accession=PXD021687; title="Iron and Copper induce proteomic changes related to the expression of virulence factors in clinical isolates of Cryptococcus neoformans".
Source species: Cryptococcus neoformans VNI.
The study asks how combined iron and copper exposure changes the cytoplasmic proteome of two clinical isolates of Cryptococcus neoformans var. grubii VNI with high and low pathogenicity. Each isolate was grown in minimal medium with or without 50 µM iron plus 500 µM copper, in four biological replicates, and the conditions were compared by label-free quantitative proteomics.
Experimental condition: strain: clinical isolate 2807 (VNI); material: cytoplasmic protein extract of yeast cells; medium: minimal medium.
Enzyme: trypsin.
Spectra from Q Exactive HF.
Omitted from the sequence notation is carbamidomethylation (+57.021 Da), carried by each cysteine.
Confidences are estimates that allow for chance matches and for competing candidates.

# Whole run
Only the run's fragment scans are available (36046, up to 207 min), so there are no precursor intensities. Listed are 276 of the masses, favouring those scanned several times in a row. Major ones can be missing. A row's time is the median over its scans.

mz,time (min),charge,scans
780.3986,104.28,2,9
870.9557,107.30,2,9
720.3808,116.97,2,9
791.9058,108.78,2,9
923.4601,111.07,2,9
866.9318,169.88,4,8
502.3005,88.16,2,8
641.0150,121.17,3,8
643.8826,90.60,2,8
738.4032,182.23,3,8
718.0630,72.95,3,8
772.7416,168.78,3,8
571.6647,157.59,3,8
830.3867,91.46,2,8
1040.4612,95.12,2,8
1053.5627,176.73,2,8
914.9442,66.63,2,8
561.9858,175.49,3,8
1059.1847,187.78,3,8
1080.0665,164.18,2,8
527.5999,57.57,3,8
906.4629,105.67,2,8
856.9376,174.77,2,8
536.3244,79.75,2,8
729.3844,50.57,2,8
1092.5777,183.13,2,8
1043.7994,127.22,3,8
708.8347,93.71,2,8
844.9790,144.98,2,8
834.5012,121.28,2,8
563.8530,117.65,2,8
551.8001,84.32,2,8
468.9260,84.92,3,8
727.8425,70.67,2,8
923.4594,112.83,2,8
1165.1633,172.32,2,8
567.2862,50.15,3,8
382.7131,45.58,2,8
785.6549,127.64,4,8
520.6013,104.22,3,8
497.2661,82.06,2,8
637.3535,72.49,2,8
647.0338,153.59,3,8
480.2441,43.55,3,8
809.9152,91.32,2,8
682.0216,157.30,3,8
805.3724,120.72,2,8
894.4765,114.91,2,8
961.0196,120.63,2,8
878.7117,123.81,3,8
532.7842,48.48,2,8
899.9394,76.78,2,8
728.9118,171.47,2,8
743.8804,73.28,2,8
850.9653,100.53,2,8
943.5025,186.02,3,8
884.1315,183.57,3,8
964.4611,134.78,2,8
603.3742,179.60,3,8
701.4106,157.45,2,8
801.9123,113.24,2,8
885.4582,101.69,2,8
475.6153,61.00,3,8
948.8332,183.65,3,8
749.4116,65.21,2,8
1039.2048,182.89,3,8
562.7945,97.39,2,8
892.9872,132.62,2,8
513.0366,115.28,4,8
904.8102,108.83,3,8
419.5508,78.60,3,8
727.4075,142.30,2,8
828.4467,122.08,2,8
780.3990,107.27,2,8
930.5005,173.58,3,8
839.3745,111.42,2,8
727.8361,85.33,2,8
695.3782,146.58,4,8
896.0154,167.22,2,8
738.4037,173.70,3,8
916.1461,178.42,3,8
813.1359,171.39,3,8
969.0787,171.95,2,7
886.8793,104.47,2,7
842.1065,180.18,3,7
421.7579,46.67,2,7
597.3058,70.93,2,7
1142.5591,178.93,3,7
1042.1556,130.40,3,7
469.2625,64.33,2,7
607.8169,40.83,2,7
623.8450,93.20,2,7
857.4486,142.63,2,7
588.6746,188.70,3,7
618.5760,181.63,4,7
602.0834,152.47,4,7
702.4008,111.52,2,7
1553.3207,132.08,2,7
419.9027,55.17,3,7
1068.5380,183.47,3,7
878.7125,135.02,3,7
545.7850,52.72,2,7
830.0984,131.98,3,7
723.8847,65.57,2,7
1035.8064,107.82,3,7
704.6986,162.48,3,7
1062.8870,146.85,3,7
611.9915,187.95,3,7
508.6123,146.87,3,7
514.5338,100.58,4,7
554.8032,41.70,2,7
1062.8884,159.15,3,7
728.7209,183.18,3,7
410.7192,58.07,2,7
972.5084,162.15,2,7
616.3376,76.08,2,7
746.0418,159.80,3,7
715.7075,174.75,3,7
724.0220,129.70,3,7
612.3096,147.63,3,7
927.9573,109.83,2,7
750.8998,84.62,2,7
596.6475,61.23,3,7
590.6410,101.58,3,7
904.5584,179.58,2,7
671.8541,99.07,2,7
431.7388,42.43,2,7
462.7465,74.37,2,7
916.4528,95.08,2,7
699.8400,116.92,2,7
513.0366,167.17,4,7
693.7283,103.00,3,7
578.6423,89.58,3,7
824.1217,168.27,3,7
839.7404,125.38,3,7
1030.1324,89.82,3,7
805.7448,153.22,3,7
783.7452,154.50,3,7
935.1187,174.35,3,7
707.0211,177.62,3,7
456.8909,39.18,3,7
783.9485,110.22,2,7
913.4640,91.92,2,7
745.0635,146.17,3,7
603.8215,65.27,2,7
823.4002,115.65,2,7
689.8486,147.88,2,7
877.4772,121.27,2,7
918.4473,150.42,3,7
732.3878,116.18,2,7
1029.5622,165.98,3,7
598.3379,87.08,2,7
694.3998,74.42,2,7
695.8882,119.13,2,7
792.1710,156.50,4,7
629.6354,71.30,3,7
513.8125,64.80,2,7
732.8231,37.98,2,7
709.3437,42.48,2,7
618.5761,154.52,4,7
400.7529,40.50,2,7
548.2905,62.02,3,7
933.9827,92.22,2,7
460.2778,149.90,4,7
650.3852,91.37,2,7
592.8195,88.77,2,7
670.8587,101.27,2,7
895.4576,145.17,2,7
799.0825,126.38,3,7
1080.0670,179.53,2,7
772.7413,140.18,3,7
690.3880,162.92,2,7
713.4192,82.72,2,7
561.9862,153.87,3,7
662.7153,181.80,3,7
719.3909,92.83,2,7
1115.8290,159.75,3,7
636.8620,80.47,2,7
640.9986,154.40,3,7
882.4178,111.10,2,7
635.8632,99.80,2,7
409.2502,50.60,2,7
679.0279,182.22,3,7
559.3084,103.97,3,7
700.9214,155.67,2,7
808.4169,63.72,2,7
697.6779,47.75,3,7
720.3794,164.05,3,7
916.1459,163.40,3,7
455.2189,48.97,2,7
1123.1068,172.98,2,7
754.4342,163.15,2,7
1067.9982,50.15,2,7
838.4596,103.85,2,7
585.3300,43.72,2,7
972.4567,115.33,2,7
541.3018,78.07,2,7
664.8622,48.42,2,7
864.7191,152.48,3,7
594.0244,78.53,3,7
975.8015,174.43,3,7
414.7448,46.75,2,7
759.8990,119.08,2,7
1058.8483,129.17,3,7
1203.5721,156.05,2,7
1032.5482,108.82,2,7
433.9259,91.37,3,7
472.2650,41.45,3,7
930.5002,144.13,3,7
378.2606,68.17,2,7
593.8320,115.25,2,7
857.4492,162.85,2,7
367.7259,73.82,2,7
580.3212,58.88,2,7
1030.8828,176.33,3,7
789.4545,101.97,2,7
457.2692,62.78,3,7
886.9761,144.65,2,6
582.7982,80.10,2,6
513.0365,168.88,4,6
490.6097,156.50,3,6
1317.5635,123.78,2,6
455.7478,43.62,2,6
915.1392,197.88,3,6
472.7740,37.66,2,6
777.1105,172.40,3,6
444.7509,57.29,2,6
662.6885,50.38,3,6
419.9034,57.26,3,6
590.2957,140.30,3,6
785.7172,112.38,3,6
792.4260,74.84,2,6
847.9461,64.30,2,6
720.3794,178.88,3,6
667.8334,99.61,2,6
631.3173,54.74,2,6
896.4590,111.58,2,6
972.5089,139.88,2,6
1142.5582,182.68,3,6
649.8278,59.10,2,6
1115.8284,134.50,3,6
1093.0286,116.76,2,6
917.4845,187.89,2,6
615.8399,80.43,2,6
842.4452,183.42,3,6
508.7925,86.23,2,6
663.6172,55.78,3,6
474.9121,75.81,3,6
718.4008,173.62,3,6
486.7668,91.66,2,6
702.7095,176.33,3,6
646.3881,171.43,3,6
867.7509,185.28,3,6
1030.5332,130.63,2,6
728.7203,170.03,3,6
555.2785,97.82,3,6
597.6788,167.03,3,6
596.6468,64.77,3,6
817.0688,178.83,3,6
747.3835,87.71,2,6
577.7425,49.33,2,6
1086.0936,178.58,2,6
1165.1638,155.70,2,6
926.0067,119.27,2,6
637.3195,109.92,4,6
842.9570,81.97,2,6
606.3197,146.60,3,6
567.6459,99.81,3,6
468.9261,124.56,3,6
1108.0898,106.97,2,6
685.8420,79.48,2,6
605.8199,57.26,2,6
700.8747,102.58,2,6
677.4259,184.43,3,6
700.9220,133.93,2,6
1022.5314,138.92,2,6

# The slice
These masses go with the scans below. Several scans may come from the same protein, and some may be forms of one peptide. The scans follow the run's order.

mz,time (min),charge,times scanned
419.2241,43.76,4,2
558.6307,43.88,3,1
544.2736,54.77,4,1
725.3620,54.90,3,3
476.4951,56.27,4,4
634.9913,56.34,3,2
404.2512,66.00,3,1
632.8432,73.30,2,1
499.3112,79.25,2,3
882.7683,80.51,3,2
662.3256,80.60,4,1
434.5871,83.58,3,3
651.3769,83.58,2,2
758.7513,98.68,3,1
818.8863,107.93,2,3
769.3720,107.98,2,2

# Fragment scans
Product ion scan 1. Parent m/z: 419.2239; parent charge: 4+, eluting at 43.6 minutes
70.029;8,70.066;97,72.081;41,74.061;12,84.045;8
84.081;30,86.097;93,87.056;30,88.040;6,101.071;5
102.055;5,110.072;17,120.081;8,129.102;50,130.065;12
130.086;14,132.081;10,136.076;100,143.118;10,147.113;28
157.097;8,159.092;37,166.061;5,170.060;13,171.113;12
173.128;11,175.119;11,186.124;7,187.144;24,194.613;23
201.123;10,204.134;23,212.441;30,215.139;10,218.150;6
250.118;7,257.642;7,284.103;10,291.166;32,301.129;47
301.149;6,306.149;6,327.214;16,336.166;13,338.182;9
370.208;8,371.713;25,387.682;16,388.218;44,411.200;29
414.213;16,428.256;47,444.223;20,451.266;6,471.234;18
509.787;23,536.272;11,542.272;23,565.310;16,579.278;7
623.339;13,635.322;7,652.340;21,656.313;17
Marked peaks: 147.113 -> y1 | 74.061 -> y1^2 | 204.134 -> y2 | 291.166 -> y3 | 388.218 -> y4 | 194.613 -> y4^2 | 371.713 -> y7^2 | 428.256 -> y8^2 | 509.787 -> y9^2 | 301.129 -> b2 | 414.213 -> b3 | 471.234 -> b4 | 542.272 -> b5 | 656.313 -> b6 | 129.102 -> y1-H2O | 130.086 -> y1-NH3 | 186.124 -> y2-H2O | 370.208 -> y4-H2O | 536.272 -> b9-NH3^2 | 635.322 -> b11-NH3^2 | 143.118 -> int(LG-CO) | 171.113 -> int(LG) | 70.066 -> P immonium | 84.081 -> K-NH3 immonium | 86.097 -> L/I immonium | 87.056 -> N immonium | 110.072 -> H immonium | 136.076 -> Y immonium
Top hit: YHLGANYIRPTPSGK [very strong, 99%]

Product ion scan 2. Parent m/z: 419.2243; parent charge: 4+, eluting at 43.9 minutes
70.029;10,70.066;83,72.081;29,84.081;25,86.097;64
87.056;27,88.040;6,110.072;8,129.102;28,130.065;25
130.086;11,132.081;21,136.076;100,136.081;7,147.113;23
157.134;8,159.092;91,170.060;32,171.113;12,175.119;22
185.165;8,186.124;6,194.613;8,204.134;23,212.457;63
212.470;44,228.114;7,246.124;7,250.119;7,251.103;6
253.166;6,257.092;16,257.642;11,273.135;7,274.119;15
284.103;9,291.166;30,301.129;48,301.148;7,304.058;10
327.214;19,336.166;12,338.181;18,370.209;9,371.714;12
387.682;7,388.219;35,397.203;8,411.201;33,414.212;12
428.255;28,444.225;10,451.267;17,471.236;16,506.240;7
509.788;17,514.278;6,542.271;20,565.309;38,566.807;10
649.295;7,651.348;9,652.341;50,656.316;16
Same precursor as scan 1 and at about the same time. Shared peaks include scan 1's y1, y2, y3, y4, y4^2, y7^2, y8^2 and y9^2.
Marked peaks: 147.113 -> y1 | 204.134 -> y2 | 291.166 -> y3 | 388.219 -> y4 | 194.613 -> y4^2 | 371.714 -> y7^2 | 428.255 -> y8^2 | 509.788 -> y9^2 | 566.807 -> y10^2 | 301.129 -> b2 | 414.212 -> b3 | 471.236 -> b4 | 542.271 -> b5 | 656.316 -> b6 | 129.102 -> y1-H2O | 130.086 -> y1-NH3 | 186.124 -> y2-H2O | 370.209 -> y4-H2O | 273.135 -> a2 | 514.278 -> a5 | 171.113 -> int(LG) | 70.066 -> P immonium | 84.081 -> K-NH3 immonium | 86.097 -> L/I immonium | 87.056 -> N immonium | 110.072 -> H immonium | 136.076 -> Y immonium
Top hit: YHLGANYIRPTPSGK [very strong, 99%]

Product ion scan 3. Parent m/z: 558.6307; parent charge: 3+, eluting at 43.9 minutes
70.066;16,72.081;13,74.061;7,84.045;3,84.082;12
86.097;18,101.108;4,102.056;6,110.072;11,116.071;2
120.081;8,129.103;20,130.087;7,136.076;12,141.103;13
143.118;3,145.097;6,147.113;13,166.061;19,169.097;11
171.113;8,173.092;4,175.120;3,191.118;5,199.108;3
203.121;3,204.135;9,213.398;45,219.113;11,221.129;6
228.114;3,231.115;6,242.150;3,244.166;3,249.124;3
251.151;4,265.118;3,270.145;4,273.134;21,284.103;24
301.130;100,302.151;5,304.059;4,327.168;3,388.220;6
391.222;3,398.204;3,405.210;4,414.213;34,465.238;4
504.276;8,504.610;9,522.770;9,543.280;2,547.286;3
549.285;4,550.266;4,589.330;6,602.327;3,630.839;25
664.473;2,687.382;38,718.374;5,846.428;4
Same neutral mass as scan 2, in a different charge state and at about the same time. Shared peaks include scan 2's b2, b3, y1, y2 and y4.
Marked peaks: 147.113 -> y1 | 74.061 -> y1^2 | 204.135 -> y2 | 388.220 -> y4 | 602.327 -> y11^2 | 630.839 -> y12^2 | 687.382 -> y13^2 | 504.276 -> y14^3 | 301.130 -> b2 | 414.213 -> b3 | 129.103 -> y1-H2O | 130.087 -> y1-NH3 | 273.134 -> a2 | 143.118 -> int(LG-CO) | 171.113 -> int(LG) | 199.108 -> int(PT) | 242.150 -> int(LGA) | 251.151 -> int(HL) | 70.066 -> P immonium | 84.082 -> K-NH3 immonium | 86.097 -> L/I immonium | 101.108 -> K immonium | 110.072 -> H immonium | 136.076 -> Y immonium | 504.610 -> y14^3 iso1
Top hit: YHLGANYIRPTPSGK [strong, 90%]

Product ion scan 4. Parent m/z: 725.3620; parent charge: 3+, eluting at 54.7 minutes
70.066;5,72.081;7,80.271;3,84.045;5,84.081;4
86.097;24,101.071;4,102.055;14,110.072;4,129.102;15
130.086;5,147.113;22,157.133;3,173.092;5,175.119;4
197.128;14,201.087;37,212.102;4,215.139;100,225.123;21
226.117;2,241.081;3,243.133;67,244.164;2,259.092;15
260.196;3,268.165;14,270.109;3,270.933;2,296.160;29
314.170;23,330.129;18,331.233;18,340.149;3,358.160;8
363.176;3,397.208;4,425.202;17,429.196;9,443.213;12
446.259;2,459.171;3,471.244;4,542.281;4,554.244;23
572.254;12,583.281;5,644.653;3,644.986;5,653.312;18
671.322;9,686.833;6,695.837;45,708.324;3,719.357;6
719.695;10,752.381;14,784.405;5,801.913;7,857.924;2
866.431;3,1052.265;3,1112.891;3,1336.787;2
Marked peaks: 147.113 -> y1 | 260.196 -> y2 | 331.233 -> y3 | 446.259 -> y4 | 583.281 -> y11^2 | 695.837 -> y13^2 | 752.381 -> y14^2 | 801.913 -> y15^2 | 866.431 -> y16^2 | 644.653 -> y18^3 | 243.133 -> b2 | 314.170 -> b3 | 443.213 -> b4 | 572.254 -> b5 | 671.322 -> b6 | 784.405 -> b7 | 129.102 -> y1-H2O | 130.086 -> y1-NH3 | 686.833 -> y13-H2O^2 | 857.924 -> y16-NH3^2 | 225.123 -> b2-H2O | 296.160 -> b3-H2O | 425.202 -> b4-H2O | 554.244 -> b5-H2O | 653.312 -> b6-H2O | 102.055 -> a1 | 215.139 -> a2 | 719.357 -> precursor-H2O^3 | 173.092 -> int(AE-CO) | 201.087 -> int(AE) | 226.117 -> int(PQ) | 241.081 -> int(EE-H2O) | 259.092 -> int(EE) | 330.129 -> int(AEE) | 340.149 -> int(EEV-H2O) | 358.160 -> int(EEV) | 363.176 -> int(PQH) | 429.196 -> int(AEEV) | 471.244 -> int(EEVL) | 70.066 -> P immonium | 72.081 -> V immonium | 84.045 -> E-H2O immonium | 84.081 -> K-NH3 immonium | 86.097 -> L/I immonium | 101.071 -> Q immonium | 110.072 -> H immonium | 644.986 -> y18^3 iso1 | 719.695 -> precursor-H2O^3 iso1
Top hit: ELAEEVLPQHHTGASEDALK [very strong, 98%]

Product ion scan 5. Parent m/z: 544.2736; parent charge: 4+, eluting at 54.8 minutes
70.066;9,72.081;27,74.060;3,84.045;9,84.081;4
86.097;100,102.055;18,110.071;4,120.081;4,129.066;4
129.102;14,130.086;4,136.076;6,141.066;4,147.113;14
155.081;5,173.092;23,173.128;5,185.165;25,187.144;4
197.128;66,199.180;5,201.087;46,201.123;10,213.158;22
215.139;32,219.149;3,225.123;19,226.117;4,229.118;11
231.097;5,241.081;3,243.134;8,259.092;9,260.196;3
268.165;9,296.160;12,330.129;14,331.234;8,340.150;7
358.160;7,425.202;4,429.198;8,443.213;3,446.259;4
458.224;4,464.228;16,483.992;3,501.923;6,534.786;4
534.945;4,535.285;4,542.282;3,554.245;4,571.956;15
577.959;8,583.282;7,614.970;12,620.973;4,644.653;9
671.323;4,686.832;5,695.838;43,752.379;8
The same neutral mass as scan 4, at another charge and at about the same time. Recurring here: scan 4's y1, y2, y3, y4, y11^2, y13^2, y14^2 and y18^3.
Marked peaks: 147.113 -> y1 | 74.060 -> y1^2 | 260.196 -> y2 | 331.234 -> y3 | 446.259 -> y4 | 583.282 -> y11^2 | 695.838 -> y13^2 | 464.228 -> y13^3 | 752.379 -> y14^2 | 501.923 -> y14^3 | 534.945 -> y15^3 | 577.959 -> y16^3 | 620.973 -> y17^3 | 644.653 -> y18^3 | 243.134 -> b2 | 443.213 -> b4 | 671.323 -> b6 | 129.102 -> y1-H2O | 130.086 -> y1-NH3 | 686.832 -> y13-H2O^2 | 225.123 -> b2-H2O | 296.160 -> b3-H2O | 425.202 -> b4-H2O | 554.245 -> b5-H2O | 102.055 -> a1 | 215.139 -> a2 | 129.066 -> int(GA) | 173.092 -> int(AE-CO) | 185.165 -> int(VL-CO) | 201.087 -> int(AE) | 201.123 -> int(EV-CO) | 213.158 -> int(VL) | 226.117 -> int(PQ) | 229.118 -> int(EV) | 231.097 -> int(EE-CO) | 241.081 -> int(EE-H2O) | 259.092 -> int(EE) | 330.129 -> int(AEE) | 340.150 -> int(EEV-H2O) | 358.160 -> int(EEV) | 429.198 -> int(AEEV) | 70.066 -> P immonium | 72.081 -> V immonium | 84.045 -> E-H2O immonium | 84.081 -> K-NH3 immonium | 86.097 -> L/I immonium | 110.071 -> H immonium
Top hit: ELAEEVLPQHHTGASEDALK [very strong, 99%]

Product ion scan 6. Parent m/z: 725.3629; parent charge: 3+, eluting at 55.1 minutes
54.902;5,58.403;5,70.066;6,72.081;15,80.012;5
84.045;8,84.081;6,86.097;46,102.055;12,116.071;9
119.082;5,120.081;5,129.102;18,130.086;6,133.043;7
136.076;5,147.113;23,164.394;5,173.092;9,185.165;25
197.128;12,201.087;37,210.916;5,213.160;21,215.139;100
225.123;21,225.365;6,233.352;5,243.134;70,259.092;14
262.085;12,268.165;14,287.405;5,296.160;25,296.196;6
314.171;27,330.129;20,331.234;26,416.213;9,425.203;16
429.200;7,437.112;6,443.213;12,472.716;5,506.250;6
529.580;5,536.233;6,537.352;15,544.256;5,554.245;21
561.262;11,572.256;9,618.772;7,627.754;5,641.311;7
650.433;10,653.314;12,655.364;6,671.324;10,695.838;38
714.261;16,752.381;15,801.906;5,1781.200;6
Same neutral mass as scan 5, in a different charge state and at about the same time. Recurring here: scan 5's b2, b4, b6, y1, y3, y13^2 and y14^2.
Marked peaks: 147.113 -> y1 | 331.234 -> y3 | 695.838 -> y13^2 | 752.381 -> y14^2 | 243.134 -> b2 | 314.171 -> b3 | 443.213 -> b4 | 572.256 -> b5 | 671.324 -> b6 | 129.102 -> y1-H2O | 130.086 -> y1-NH3 | 225.123 -> b2-H2O | 296.160 -> b3-H2O | 425.203 -> b4-H2O | 554.245 -> b5-H2O | 653.314 -> b6-H2O | 102.055 -> a1 | 215.139 -> a2 | 173.092 -> int(AE-CO) | 185.165 -> int(VL-CO) | 201.087 -> int(AE) | 213.160 -> int(VL) | 259.092 -> int(EE) | 330.129 -> int(AEE) | 429.200 -> int(AEEV) | 70.066 -> P immonium | 72.081 -> V immonium | 84.045 -> E-H2O immonium | 84.081 -> K-NH3 immonium | 86.097 -> L/I immonium
Top hit: ELAEEVLPQHHTGASEDALK [strong, 90%]

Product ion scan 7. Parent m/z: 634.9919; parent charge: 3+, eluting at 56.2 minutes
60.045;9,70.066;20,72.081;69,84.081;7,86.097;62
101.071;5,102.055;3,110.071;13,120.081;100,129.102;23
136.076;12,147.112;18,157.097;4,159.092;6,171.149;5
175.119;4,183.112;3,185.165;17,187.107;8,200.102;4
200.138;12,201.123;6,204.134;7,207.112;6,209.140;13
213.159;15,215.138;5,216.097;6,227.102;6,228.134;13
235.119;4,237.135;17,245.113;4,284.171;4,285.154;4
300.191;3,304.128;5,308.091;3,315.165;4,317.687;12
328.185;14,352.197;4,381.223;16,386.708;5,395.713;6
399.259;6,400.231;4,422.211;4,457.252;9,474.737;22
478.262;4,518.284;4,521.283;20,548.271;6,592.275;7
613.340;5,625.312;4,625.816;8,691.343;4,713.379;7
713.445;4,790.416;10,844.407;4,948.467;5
Marked peaks: 147.112 -> y1 | 284.171 -> y2 | 381.223 -> y3 | 518.284 -> y4 | 948.467 -> y8 | 474.737 -> y8^2 | 548.271 -> y9^2 | 237.135 -> b2 | 422.211 -> b4 | 521.283 -> b5 | 317.687 -> b6^2 | 129.102 -> y1-H2O | 352.197 -> b7-H2O^2 | 790.416 -> b8-H2O | 395.713 -> b8-H2O^2 | 209.140 -> a2 | 157.097 -> int(VG) | 183.112 -> int(IS-H2O) | 185.165 -> int(VI-CO) | 200.138 -> int(QV-CO) | 201.123 -> int(IS) | 213.159 -> int(VI) | 227.102 -> int(PE) | 228.134 -> int(QV) | 235.119 -> int(HP) | 285.154 -> int(VGQ) | 300.191 -> int(VIS) | 60.045 -> S immonium | 70.066 -> P immonium | 72.081 -> V immonium | 84.081 -> K-NH3 immonium | 86.097 -> L/I immonium | 101.071 -> Q immonium | 102.055 -> E immonium | 110.071 -> H immonium | 120.081 -> F immonium
Top hit: HVGQVISSFPEGFHPHK [very strong, 99%]

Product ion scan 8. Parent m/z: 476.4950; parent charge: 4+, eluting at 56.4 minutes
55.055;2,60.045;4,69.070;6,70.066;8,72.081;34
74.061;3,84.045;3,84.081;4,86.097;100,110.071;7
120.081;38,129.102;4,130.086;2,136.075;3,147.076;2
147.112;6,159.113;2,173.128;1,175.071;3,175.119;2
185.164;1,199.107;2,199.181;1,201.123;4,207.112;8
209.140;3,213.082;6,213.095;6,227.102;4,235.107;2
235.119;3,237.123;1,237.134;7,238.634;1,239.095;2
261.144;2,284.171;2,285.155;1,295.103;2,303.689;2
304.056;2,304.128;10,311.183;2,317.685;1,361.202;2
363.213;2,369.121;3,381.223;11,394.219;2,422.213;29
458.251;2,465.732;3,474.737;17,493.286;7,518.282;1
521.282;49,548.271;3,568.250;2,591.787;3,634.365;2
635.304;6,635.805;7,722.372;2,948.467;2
Same neutral mass as scan 7, in a different charge state and at about the same time. The peaks in common include that scan's b6^2, y1, y2, y3, y4, y8, y8^2 and y9^2.
Marked peaks: 147.112 -> y1 | 74.061 -> y1^2 | 284.171 -> y2 | 381.223 -> y3 | 518.282 -> y4 | 722.372 -> y6 | 948.467 -> y8 | 474.737 -> y8^2 | 548.271 -> y9^2 | 591.787 -> y10^2 | 635.304 -> y11^2 | 237.134 -> b2 | 422.213 -> b4 | 521.282 -> b5 | 261.144 -> b5^2 | 634.365 -> b6 | 317.685 -> b6^2 | 361.202 -> b7^2 | 129.102 -> y1-H2O | 130.086 -> y1-NH3 | 363.213 -> y3-H2O | 465.732 -> y8-H2O^2 | 209.140 -> a2 | 394.219 -> a4 | 493.286 -> a5 | 147.076 -> int(SS-CO) | 173.128 -> int(IS-CO) | 175.071 -> int(SS) | 199.107 -> int(PE-CO) | 201.123 -> int(IS) | 207.112 -> int(SF-CO) | 227.102 -> int(PE) | 235.107 -> int(SF) | 235.119 -> int(HP) | 285.155 -> int(VGQ) | 568.250 -> int(PEGFH) | 60.045 -> S immonium | 70.066 -> P immonium | 72.081 -> V immonium | 84.045 -> E-H2O immonium | 84.081 -> K-NH3 immonium | 86.097 -> L/I immonium | 110.071 -> H immonium | 120.081 -> F immonium | 635.805 -> y11^2 iso1
Top hit: HVGQVISSFPEGFHPHK [very strong, 99%]

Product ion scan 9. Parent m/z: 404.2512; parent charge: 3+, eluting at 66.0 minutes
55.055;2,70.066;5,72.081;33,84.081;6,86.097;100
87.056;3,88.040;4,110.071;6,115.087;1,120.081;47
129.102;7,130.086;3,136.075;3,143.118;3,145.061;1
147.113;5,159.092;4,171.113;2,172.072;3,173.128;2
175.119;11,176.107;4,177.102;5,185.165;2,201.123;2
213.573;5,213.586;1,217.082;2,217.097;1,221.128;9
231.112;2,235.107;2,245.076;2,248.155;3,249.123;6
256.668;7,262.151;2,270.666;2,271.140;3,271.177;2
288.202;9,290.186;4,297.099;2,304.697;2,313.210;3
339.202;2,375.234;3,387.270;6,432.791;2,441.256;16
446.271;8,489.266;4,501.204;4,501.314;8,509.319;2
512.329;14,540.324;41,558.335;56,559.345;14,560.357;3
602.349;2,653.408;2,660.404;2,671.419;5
Marked peaks: 175.119 -> y1 | 288.202 -> y2 | 387.270 -> y3 | 501.314 -> y4 | 558.335 -> y5 | 671.419 -> y6 | 441.256 -> b4 | 540.324 -> b5 | 270.666 -> b5^2 | 653.408 -> b6 | 271.177 -> y2-NH3 | 262.151 -> b5-NH3^2 | 512.329 -> a5 | 143.118 -> int(LG-CO) | 171.113 -> int(LG) | 172.072 -> int(GN) | 271.140 -> int(GNV) | 72.081 -> V immonium | 86.097 -> L/I immonium | 87.056 -> N immonium
Top hit: GRLNVLGNVIR [very strong, 99%]

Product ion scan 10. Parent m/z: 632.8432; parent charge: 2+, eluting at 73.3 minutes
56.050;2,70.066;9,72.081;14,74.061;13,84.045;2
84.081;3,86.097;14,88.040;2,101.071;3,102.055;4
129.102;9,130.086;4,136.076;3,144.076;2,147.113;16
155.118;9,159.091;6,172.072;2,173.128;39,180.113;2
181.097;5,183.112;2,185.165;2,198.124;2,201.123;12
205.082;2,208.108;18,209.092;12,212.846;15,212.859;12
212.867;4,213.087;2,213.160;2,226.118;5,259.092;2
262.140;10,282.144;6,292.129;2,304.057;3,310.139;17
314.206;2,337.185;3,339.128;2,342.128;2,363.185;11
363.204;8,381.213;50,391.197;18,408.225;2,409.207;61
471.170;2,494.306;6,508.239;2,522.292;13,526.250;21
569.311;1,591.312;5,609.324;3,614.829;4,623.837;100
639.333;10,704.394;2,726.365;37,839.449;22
Marked peaks: 147.113 -> y1 | 262.140 -> y2 | 363.185 -> y3 | 526.250 -> y4 | 639.333 -> y5 | 726.365 -> y6 | 839.449 -> y7 | 226.118 -> b2 | 129.102 -> y1-H2O | 130.086 -> y1-NH3 | 508.239 -> y4-H2O | 208.108 -> b2-H2O | 209.092 -> b2-NH3 | 310.139 -> b3-NH3 | 408.225 -> b4-H2O | 409.207 -> b4-NH3 | 522.292 -> b5-NH3 | 609.324 -> b6-NH3 | 101.071 -> a1 | 198.124 -> a2 | 623.837 -> precursor-H2O^2 | 173.128 -> int(TV-CO) | 183.112 -> int(TV-H2O) | 185.165 -> int(VL-CO) | 201.123 -> int(TV) | 213.160 -> int(VL) | 314.206 -> int(TVL) | 70.066 -> P immonium | 72.081 -> V immonium | 74.061 -> T immonium | 84.045 -> Q-NH3 immonium | 84.081 -> K-NH3 immonium | 86.097 -> L/I immonium | 88.040 -> D immonium | 136.076 -> Y immonium
Top hit: QPTVLSIYTDK [very strong, 99%]

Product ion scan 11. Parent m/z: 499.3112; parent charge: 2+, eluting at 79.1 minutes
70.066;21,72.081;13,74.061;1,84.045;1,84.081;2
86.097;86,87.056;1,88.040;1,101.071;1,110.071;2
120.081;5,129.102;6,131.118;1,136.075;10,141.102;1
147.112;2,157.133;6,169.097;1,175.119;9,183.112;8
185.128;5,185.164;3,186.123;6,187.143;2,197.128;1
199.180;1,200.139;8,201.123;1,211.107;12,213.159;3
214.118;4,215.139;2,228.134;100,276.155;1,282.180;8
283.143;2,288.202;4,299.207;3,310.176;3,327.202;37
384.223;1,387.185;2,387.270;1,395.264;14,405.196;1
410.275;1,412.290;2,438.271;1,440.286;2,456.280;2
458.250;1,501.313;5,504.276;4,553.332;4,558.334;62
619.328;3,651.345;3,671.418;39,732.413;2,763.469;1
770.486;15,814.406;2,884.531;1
Relative to scan 9, this peptide measures about 213.12 Da lighter. The peaks in common include scan 9's y1, y2, y3, y4, y5 and y6. Shifted by that mass: that scan's b4 to 228.134 (b2 here), b5 to 327.202 (b3 here), b6 to 440.286 (b4 here).
Marked peaks: 175.119 -> y1 | 288.202 -> y2 | 387.270 -> y3 | 501.313 -> y4 | 558.334 -> y5 | 671.418 -> y6 | 770.486 -> y7 | 884.531 -> y8 | 228.134 -> b2 | 327.202 -> b3 | 440.286 -> b4 | 211.107 -> b2-NH3 | 310.176 -> b3-NH3 | 200.139 -> a2 | 299.207 -> a3 | 412.290 -> a4 | 185.164 -> int(VL-CO) | 186.123 -> int(NV-CO) | 213.159 -> int(VL) | 214.118 -> int(NV) | 384.223 -> int(NVLG) | 72.081 -> V immonium | 86.097 -> L/I immonium | 87.056 -> N immonium
Top hit: LNVLGNVIR [very strong, 99%]

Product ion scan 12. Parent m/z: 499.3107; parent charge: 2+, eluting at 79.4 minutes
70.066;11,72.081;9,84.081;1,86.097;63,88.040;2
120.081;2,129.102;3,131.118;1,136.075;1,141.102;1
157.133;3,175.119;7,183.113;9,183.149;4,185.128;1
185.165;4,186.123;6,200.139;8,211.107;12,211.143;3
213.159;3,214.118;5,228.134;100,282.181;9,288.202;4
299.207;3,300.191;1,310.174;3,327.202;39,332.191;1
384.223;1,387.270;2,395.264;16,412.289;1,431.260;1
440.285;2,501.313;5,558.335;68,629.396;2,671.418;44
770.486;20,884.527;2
Same precursor as scan 11 and at about the same time. The peaks in common include scan 11's y1, y2, y3, y4, y5, y6, y7 and y8.
Marked peaks: 175.119 -> y1 | 288.202 -> y2 | 387.270 -> y3 | 501.313 -> y4 | 558.335 -> y5 | 671.418 -> y6 | 770.486 -> y7 | 884.527 -> y8 | 228.134 -> b2 | 327.202 -> b3 | 440.285 -> b4 | 211.107 -> b2-NH3 | 310.174 -> b3-NH3 | 200.139 -> a2 | 299.207 -> a3 | 412.289 -> a4 | 185.165 -> int(VL-CO) | 186.123 -> int(NV-CO) | 213.159 -> int(VL) | 214.118 -> int(NV) | 384.223 -> int(NVLG) | 72.081 -> V immonium | 86.097 -> L/I immonium
Top hit: LNVLGNVIR [very strong, 99%]

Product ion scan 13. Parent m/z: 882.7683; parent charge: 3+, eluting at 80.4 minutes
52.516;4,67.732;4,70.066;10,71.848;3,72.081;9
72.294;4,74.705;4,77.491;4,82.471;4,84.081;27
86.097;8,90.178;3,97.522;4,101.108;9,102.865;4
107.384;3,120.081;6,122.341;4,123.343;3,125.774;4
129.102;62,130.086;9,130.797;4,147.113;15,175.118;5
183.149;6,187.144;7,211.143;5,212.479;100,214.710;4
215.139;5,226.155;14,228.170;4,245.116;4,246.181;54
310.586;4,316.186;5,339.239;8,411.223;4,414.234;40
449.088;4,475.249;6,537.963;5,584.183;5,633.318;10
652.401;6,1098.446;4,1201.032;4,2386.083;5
Marked peaks: 147.113 -> y1 | 246.181 -> y2 | 475.249 -> y5 | 633.318 -> y7 | 226.155 -> b2 | 339.239 -> b3 | 652.401 -> b6 | 129.102 -> y1-H2O | 130.086 -> y1-NH3 | 228.170 -> y2-H2O | 101.108 -> a1 | 411.223 -> int(PIEA) | 70.066 -> P immonium | 72.081 -> V immonium | 84.081 -> K-NH3 immonium | 86.097 -> L/I immonium | 120.081 -> F immonium
Top hit: KPIEAILNEFKGNEDAEDTGGGDVK [strong, 90%]

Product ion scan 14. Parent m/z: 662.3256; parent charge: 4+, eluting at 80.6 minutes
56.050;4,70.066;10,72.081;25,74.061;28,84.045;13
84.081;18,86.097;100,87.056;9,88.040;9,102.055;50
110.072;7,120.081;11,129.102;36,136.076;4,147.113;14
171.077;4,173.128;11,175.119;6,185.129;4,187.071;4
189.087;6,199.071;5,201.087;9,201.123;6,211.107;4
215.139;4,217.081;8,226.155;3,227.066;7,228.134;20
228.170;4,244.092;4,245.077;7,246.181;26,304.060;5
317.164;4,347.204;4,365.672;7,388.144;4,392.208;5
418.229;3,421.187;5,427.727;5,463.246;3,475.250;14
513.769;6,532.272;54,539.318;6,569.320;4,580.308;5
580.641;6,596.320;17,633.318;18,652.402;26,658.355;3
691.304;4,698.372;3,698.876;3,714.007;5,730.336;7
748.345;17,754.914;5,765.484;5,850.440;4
Same neutral mass as scan 13, at another charge and at about the same time. The peaks in common include that scan's b2, b6, y1, y2, y5 and y7.
Marked peaks: 147.113 -> y1 | 74.061 -> y1^2 | 246.181 -> y2 | 418.229 -> y4 | 475.250 -> y5 | 532.272 -> y6 | 633.318 -> y7 | 317.164 -> y7^2 | 748.345 -> y8 | 226.155 -> b2 | 539.318 -> b5 | 652.402 -> b6 | 765.484 -> b7 | 129.102 -> y1-H2O | 228.170 -> y2-H2O | 730.336 -> y8-H2O | 365.672 -> y8-H2O^2 | 569.320 -> b10-H2O^2 | 185.129 -> int(AI) | 187.071 -> int(DA) | 189.087 -> int(DT-CO) | 199.071 -> int(DT-H2O) | 201.087 -> int(EA) | 217.081 -> int(DT) | 227.066 -> int(ED-H2O) | 228.134 -> int(LN) | 244.092 -> int(NE) | 245.077 -> int(ED) | 70.066 -> P immonium | 72.081 -> V immonium | 84.045 -> E-H2O immonium | 84.081 -> K-NH3 immonium | 86.097 -> L/I immonium | 87.056 -> N immonium | 88.040 -> D immonium | 102.055 -> E immonium | 120.081 -> F immonium
Top hit: KPIEAILNEFKGNEDAEDTGGGDVK [strong, 90%]

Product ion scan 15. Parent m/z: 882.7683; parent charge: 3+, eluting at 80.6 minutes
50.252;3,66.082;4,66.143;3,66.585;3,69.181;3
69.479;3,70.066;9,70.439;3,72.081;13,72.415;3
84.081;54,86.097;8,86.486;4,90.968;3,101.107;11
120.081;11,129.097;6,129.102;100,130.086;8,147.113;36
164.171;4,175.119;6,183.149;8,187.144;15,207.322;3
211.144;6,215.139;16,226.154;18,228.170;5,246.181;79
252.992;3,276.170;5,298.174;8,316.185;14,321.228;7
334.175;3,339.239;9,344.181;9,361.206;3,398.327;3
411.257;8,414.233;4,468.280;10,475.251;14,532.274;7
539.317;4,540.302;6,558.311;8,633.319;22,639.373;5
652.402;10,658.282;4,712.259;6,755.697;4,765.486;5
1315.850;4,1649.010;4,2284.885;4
Same precursor as scan 13 and at about the same time. Recurring here: that scan's b2, b3, b6, y1, y2, y5 and y7.
Marked peaks: 147.113 -> y1 | 246.181 -> y2 | 361.206 -> y3 | 475.251 -> y5 | 532.274 -> y6 | 633.319 -> y7 | 226.154 -> b2 | 339.239 -> b3 | 468.280 -> b4 | 539.317 -> b5 | 652.402 -> b6 | 765.486 -> b7 | 129.102 -> y1-H2O | 130.086 -> y1-NH3 | 228.170 -> y2-H2O | 344.181 -> y3-NH3 | 321.228 -> b3-H2O | 101.107 -> a1 | 183.149 -> int(PI-CO) | 211.144 -> int(PI) | 276.170 -> int(FK) | 70.066 -> P immonium | 72.081 -> V immonium | 84.081 -> K-NH3 immonium | 86.097 -> L/I immonium | 120.081 -> F immonium
Top hit: KPIEAILNEFKGNEDAEDTGGGDVK [very strong, 99%]

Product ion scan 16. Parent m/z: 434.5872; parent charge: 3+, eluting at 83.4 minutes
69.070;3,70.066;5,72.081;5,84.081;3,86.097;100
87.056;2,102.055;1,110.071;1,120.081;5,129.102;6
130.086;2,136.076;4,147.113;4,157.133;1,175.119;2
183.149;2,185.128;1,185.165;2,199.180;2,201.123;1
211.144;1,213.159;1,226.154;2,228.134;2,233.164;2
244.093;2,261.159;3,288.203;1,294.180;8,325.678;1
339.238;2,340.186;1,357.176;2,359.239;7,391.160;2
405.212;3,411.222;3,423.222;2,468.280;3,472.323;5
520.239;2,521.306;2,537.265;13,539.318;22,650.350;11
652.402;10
Compared with scan 14, this peptide measures about 1344.53 Da lighter. Shared peaks include that scan's b2, b5, b6 and y1.
Marked peaks: 147.113 -> y1 | 294.180 -> y2 | 423.222 -> y3 | 537.265 -> y4 | 650.350 -> y5 | 325.678 -> y5^2 | 226.154 -> b2 | 339.238 -> b3 | 468.280 -> b4 | 539.318 -> b5 | 652.402 -> b6 | 129.102 -> y1-H2O | 130.086 -> y1-NH3 | 405.212 -> y3-H2O | 520.239 -> y4-NH3 | 521.306 -> b5-H2O | 261.159 -> b5-H2O^2 | 157.133 -> int(AI-CO) | 183.149 -> int(PI-CO) | 185.128 -> int(AI) | 211.144 -> int(PI) | 228.134 -> int(LN) | 244.093 -> int(NE) | 340.186 -> int(PIE) | 357.176 -> int(LNE) | 391.160 -> int(NEF) | 411.222 -> int(PIEA) | 70.066 -> P immonium | 84.081 -> K-NH3 immonium | 86.097 -> L/I immonium | 87.056 -> N immonium | 102.055 -> E immonium | 120.081 -> F immonium
Top hit: KPIEAILNEFK [very strong, 99%]

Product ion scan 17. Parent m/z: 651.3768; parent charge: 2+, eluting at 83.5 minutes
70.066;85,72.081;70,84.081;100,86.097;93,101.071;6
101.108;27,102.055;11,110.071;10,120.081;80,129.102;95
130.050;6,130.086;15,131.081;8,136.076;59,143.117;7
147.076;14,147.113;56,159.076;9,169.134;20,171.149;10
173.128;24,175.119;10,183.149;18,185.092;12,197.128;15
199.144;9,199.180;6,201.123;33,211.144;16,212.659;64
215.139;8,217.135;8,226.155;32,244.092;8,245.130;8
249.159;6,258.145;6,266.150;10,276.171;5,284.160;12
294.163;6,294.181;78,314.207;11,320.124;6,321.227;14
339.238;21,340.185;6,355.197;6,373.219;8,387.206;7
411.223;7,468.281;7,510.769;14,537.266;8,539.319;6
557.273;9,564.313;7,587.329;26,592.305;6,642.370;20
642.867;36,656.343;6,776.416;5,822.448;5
Same neutral mass as scan 16, at another charge and at about the same time. Shared peaks include scan 16's b2, b3, b4, b5, y1, y2 and y4.
Marked peaks: 147.113 -> y1 | 294.181 -> y2 | 537.266 -> y4 | 587.329 -> y10^2 | 226.155 -> b2 | 339.238 -> b3 | 468.281 -> b4 | 539.319 -> b5 | 129.102 -> y1-H2O | 130.086 -> y1-NH3 | 276.171 -> y2-H2O | 373.219 -> y6-H2O^2 | 321.227 -> b3-H2O | 101.108 -> a1 | 642.370 -> precursor-H2O^2 | 642.867 -> precursor-NH3^2 | 183.149 -> int(PI-CO) | 211.144 -> int(PI) | 244.092 -> int(NE) | 340.185 -> int(PIE) | 411.223 -> int(PIEA) | 70.066 -> P immonium | 84.081 -> K-NH3 immonium | 86.097 -> L/I immonium | 102.055 -> E immonium | 120.081 -> F immonium
Top hit: KPIEAILNEFK [very strong, 99%]

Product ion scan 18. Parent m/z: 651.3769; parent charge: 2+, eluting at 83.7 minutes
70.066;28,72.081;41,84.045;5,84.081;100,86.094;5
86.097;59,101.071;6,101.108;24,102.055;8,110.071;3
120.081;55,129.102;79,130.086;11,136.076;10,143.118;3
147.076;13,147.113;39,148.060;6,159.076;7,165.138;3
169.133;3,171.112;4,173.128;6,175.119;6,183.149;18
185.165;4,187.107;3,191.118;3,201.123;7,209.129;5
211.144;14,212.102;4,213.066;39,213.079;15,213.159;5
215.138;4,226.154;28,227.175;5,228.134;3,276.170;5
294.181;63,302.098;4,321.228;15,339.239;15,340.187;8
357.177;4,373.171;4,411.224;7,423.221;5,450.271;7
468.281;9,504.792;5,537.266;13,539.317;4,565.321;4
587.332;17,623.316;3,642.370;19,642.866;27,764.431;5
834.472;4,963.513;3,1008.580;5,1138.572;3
Same precursor as scan 17 and at about the same time. Shared peaks include that scan's b2, b3, b4, b5, y1, y2, y4 and y10^2.
Marked peaks: 147.113 -> y1 | 294.181 -> y2 | 423.221 -> y3 | 537.266 -> y4 | 834.472 -> y7 | 963.513 -> y8 | 587.332 -> y10^2 | 226.154 -> b2 | 339.239 -> b3 | 468.281 -> b4 | 539.317 -> b5 | 1008.580 -> b9 | 504.792 -> b9^2 | 129.102 -> y1-H2O | 130.086 -> y1-NH3 | 276.170 -> y2-H2O | 209.129 -> b2-NH3 | 321.228 -> b3-H2O | 450.271 -> b4-H2O | 101.108 -> a1 | 642.370 -> precursor-H2O^2 | 642.866 -> precursor-NH3^2 | 183.149 -> int(PI-CO) | 211.144 -> int(PI) | 227.175 -> int(IL) | 228.134 -> int(LN) | 340.187 -> int(PIE) | 357.177 -> int(LNE) | 411.224 -> int(PIEA) | 70.066 -> P immonium | 84.045 -> E-H2O immonium | 84.081 -> K-NH3 immonium | 86.097 -> L/I immonium | 102.055 -> E immonium | 120.081 -> F immonium
Top hit: KPIEAILNEFK [very strong, 99%]

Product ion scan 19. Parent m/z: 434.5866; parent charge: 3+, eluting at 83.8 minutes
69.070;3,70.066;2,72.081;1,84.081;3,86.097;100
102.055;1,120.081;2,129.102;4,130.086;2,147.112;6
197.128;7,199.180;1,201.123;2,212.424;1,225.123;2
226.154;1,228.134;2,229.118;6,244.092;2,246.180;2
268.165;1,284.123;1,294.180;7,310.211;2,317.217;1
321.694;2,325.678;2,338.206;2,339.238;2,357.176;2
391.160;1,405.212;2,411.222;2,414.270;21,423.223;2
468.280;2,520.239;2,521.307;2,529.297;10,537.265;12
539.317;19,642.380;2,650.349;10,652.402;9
The same neutral mass as scan 17, in a different charge state and at about the same time. The peaks in common include scan 17's b2, b3, b4, b5, y1, y2 and y4.
Marked peaks: 147.112 -> y1 | 294.180 -> y2 | 423.223 -> y3 | 537.265 -> y4 | 650.349 -> y5 | 325.678 -> y5^2 | 226.154 -> b2 | 339.238 -> b3 | 468.280 -> b4 | 539.317 -> b5 | 652.402 -> b6 | 129.102 -> y1-H2O | 130.086 -> y1-NH3 | 405.212 -> y3-H2O | 520.239 -> y4-NH3 | 521.307 -> b5-H2O | 228.134 -> int(LN) | 244.092 -> int(NE) | 357.176 -> int(LNE) | 391.160 -> int(NEF) | 411.222 -> int(PIEA) | 70.066 -> P immonium | 84.081 -> K-NH3 immonium | 86.097 -> L/I immonium | 102.055 -> E immonium | 120.081 -> F immonium
Top hit: KPIEAILNEFK [very strong, 99%]

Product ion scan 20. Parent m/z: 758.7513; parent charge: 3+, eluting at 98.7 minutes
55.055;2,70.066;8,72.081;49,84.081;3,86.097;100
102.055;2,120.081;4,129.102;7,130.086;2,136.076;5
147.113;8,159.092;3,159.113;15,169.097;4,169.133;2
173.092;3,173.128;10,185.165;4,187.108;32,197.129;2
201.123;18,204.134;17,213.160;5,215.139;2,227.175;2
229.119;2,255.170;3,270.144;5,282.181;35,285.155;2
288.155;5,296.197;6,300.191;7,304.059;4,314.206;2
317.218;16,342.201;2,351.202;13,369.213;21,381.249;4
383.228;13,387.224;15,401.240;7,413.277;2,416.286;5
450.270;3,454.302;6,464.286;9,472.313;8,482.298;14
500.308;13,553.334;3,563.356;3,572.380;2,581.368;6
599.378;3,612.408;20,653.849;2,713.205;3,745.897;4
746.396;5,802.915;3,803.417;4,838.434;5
Marked peaks: 147.113 -> y1 | 204.134 -> y2 | 317.218 -> y3 | 159.113 -> y3^2 | 416.286 -> y4 | 612.408 -> y6 | 653.849 -> y12^2 | 745.897 -> y14^2 | 802.915 -> y15^2 | 838.434 -> y16^2 | 187.108 -> b2 | 300.191 -> b3 | 387.224 -> b4 | 500.308 -> b5 | 599.378 -> b6 | 129.102 -> y1-H2O | 130.086 -> y1-NH3 | 169.097 -> b2-H2O | 282.181 -> b3-H2O | 369.213 -> b4-H2O | 482.298 -> b5-H2O | 581.368 -> b6-H2O | 472.313 -> a5 | 169.133 -> int(PV-CO) | 173.128 -> int(SL-CO) | 185.165 -> int(LV-CO) | 197.129 -> int(PV) | 201.123 -> int(SL) | 213.160 -> int(LV) | 270.144 -> int(SLS-H2O) | 285.155 -> int(VAN) | 288.155 -> int(SLS) | 296.197 -> int(PVV) | 314.206 -> int(LSL) | 401.240 -> int(SLSL) | 413.277 -> int(LSLV) | 70.066 -> P immonium | 72.081 -> V immonium | 84.081 -> K-NH3 immonium | 86.097 -> L/I immonium | 102.055 -> E immonium | 746.396 -> y14^2 iso1 | 803.417 -> y15^2 iso1
Top hit: VSLSLVANPSHLEAEDPVVLGK [very strong, 99%]

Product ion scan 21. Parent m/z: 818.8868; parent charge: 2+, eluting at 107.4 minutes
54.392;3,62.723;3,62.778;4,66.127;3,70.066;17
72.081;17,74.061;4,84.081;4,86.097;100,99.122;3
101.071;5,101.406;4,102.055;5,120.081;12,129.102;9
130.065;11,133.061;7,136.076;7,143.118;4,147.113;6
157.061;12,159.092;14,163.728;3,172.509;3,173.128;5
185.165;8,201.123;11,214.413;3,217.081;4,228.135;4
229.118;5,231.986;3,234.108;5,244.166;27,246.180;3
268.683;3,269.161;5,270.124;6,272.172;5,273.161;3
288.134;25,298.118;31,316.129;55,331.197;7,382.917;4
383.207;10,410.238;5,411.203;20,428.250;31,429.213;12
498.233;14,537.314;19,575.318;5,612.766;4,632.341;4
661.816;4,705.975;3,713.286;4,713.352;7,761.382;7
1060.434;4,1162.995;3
Marked peaks: 147.113 -> y1 | 244.166 -> y2 | 331.197 -> y3 | 428.250 -> y4 | 575.318 -> y5 | 632.341 -> y6 | 761.382 -> y7 | 316.129 -> b2 | 429.213 -> b3 | 129.102 -> y1-H2O | 410.238 -> y4-H2O | 298.118 -> b2-H2O | 411.203 -> b3-H2O | 498.233 -> b4-H2O | 102.055 -> a1 | 288.134 -> a2 | 173.128 -> int(LS-CO) | 201.123 -> int(LS) | 70.066 -> P immonium | 84.081 -> K-NH3 immonium | 86.097 -> L/I immonium | 120.081 -> F immonium | 159.092 -> W immonium
Top hit: EWLSSSWEGFPSPK [very strong, 99%]

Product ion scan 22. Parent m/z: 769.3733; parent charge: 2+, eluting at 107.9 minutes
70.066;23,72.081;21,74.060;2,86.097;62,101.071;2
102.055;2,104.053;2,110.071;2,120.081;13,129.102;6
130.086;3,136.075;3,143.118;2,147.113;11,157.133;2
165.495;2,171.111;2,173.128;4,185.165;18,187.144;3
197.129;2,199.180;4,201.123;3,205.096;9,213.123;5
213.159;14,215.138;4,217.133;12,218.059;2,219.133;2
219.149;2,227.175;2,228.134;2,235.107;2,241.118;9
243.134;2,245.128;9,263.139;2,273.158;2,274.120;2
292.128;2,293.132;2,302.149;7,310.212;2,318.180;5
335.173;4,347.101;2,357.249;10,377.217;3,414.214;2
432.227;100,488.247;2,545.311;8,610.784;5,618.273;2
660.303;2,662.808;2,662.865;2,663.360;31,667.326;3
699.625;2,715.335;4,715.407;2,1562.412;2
Marked peaks: 147.113 -> y1 | 335.173 -> y3 | 432.227 -> y4 | 545.311 -> y5 | 610.784 -> y11^2 | 667.326 -> y12^2 | 205.096 -> b2 | 318.180 -> b3 | 129.102 -> y1-H2O | 130.086 -> y1-NH3 | 414.214 -> y4-H2O | 143.118 -> int(GL-CO) | 171.111 -> int(GL) | 173.128 -> int(SL-CO) | 199.180 -> int(LI-CO) | 201.123 -> int(SL) | 215.138 -> int(LE-CO) | 218.059 -> int(GC) | 227.175 -> int(LI) | 243.134 -> int(LE) | 347.101 -> int(EGC) | 70.066 -> P immonium | 86.097 -> L/I immonium | 102.055 -> E immonium | 104.053 -> M immonium | 120.081 -> F immonium
Top hit: FGLEGCESLIPGMK [strong, 90%]

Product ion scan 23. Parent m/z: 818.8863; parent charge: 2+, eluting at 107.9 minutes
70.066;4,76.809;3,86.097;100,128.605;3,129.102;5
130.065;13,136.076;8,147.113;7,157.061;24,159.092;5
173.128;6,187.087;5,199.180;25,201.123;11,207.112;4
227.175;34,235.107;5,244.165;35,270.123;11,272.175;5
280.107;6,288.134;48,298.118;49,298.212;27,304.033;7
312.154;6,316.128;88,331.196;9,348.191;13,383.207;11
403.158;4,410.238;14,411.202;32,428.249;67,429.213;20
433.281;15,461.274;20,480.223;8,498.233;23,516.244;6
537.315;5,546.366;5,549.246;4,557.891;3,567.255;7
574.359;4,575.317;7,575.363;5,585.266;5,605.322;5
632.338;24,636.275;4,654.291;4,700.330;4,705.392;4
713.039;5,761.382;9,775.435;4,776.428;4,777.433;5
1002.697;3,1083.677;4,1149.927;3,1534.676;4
The same precursor as scan 21. Recurring here: that scan's b3, y1, y2, y3, y4, y5, y6 and y7.
Marked peaks: 147.113 -> y1 | 244.165 -> y2 | 331.196 -> y3 | 428.249 -> y4 | 575.317 -> y5 | 632.338 -> y6 | 761.382 -> y7 | 316.128 -> b2 | 429.213 -> b3 | 516.244 -> b4 | 129.102 -> y1-H2O | 410.238 -> y4-H2O | 298.118 -> b2-H2O | 411.202 -> b3-H2O | 498.233 -> b4-H2O | 585.266 -> b5-H2O | 288.134 -> a2 | 173.128 -> int(LS-CO) | 201.123 -> int(LS) | 403.158 -> int(SWE) | 70.066 -> P immonium | 86.097 -> L/I immonium | 159.092 -> W immonium
Top hit: EWLSSSWEGFPSPK [very strong, 99%]
Further peaks fit a co-eluting peptide: LLAYLGDLAVNGSSIK (2+), giving 227.175 -> b2 | 298.212 -> b3 | 461.274 -> b4 | 574.359 -> b5 | 605.322 -> y6

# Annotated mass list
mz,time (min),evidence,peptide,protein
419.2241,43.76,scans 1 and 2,YHLGANYIRPTPSGK,"2-oxoglutarate dehydrogenase, mitochondrial (J9VKN8)"
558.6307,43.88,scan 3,YHLGANYIRPTPSGK,"2-oxoglutarate dehydrogenase, mitochondrial (J9VKN8)"
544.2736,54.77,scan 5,ELAEEVLPQHHTGASEDALK,"2-oxoglutarate dehydrogenase, mitochondrial (J9VKN8)"
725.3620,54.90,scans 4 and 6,ELAEEVLPQHHTGASEDALK,"2-oxoglutarate dehydrogenase, mitochondrial (J9VKN8)"
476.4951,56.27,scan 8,HVGQVISSFPEGFHPHK,"2-oxoglutarate dehydrogenase, mitochondrial (J9VKN8)"
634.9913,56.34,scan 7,HVGQVISSFPEGFHPHK,"2-oxoglutarate dehydrogenase, mitochondrial (J9VKN8)"
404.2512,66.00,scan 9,GRLNVLGNVIR,"2-oxoglutarate dehydrogenase, mitochondrial (J9VKN8)"
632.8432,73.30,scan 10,QPTVLSIYTDK,"2-oxoglutarate dehydrogenase, mitochondrial (J9VKN8)"
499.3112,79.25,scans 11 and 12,LNVLGNVIR,"2-oxoglutarate dehydrogenase, mitochondrial (J9VKN8)"
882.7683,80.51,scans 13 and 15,KPIEAILNEFKGNEDAEDTGGGDVK,"2-oxoglutarate dehydrogenase, mitochondrial (J9VKN8)"
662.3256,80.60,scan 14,KPIEAILNEFKGNEDAEDTGGGDVK,"2-oxoglutarate dehydrogenase, mitochondrial (J9VKN8)"
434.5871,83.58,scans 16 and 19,KPIEAILNEFK,"2-oxoglutarate dehydrogenase, mitochondrial (J9VKN8)"
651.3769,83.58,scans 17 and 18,KPIEAILNEFK,"2-oxoglutarate dehydrogenase, mitochondrial (J9VKN8)"
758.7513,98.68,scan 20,VSLSLVANPSHLEAEDPVVLGK,"2-oxoglutarate dehydrogenase, mitochondrial (J9VKN8)"
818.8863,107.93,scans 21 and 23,EWLSSSWEGFPSPK,"2-oxoglutarate dehydrogenase, mitochondrial (J9VKN8)"
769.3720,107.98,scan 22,FGLEGCESLIPGMK,"2-oxoglutarate dehydrogenase, mitochondrial (J9VKN8)"

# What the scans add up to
- Scans 1, 2, 3, 4, 5, 6, 7, 8, 9, 10, 11, 12, 13, 14, 15, 16, 17, 18, 19, 20, 21, 22 and 23: 11 peptides of 2-oxoglutarate dehydrogenase, mitochondrial (CNAG_03674, J9VKN8). These scans cover residues 277-290, 312-362, 364-385, 532-542 and 581-631 of its 1020 residues.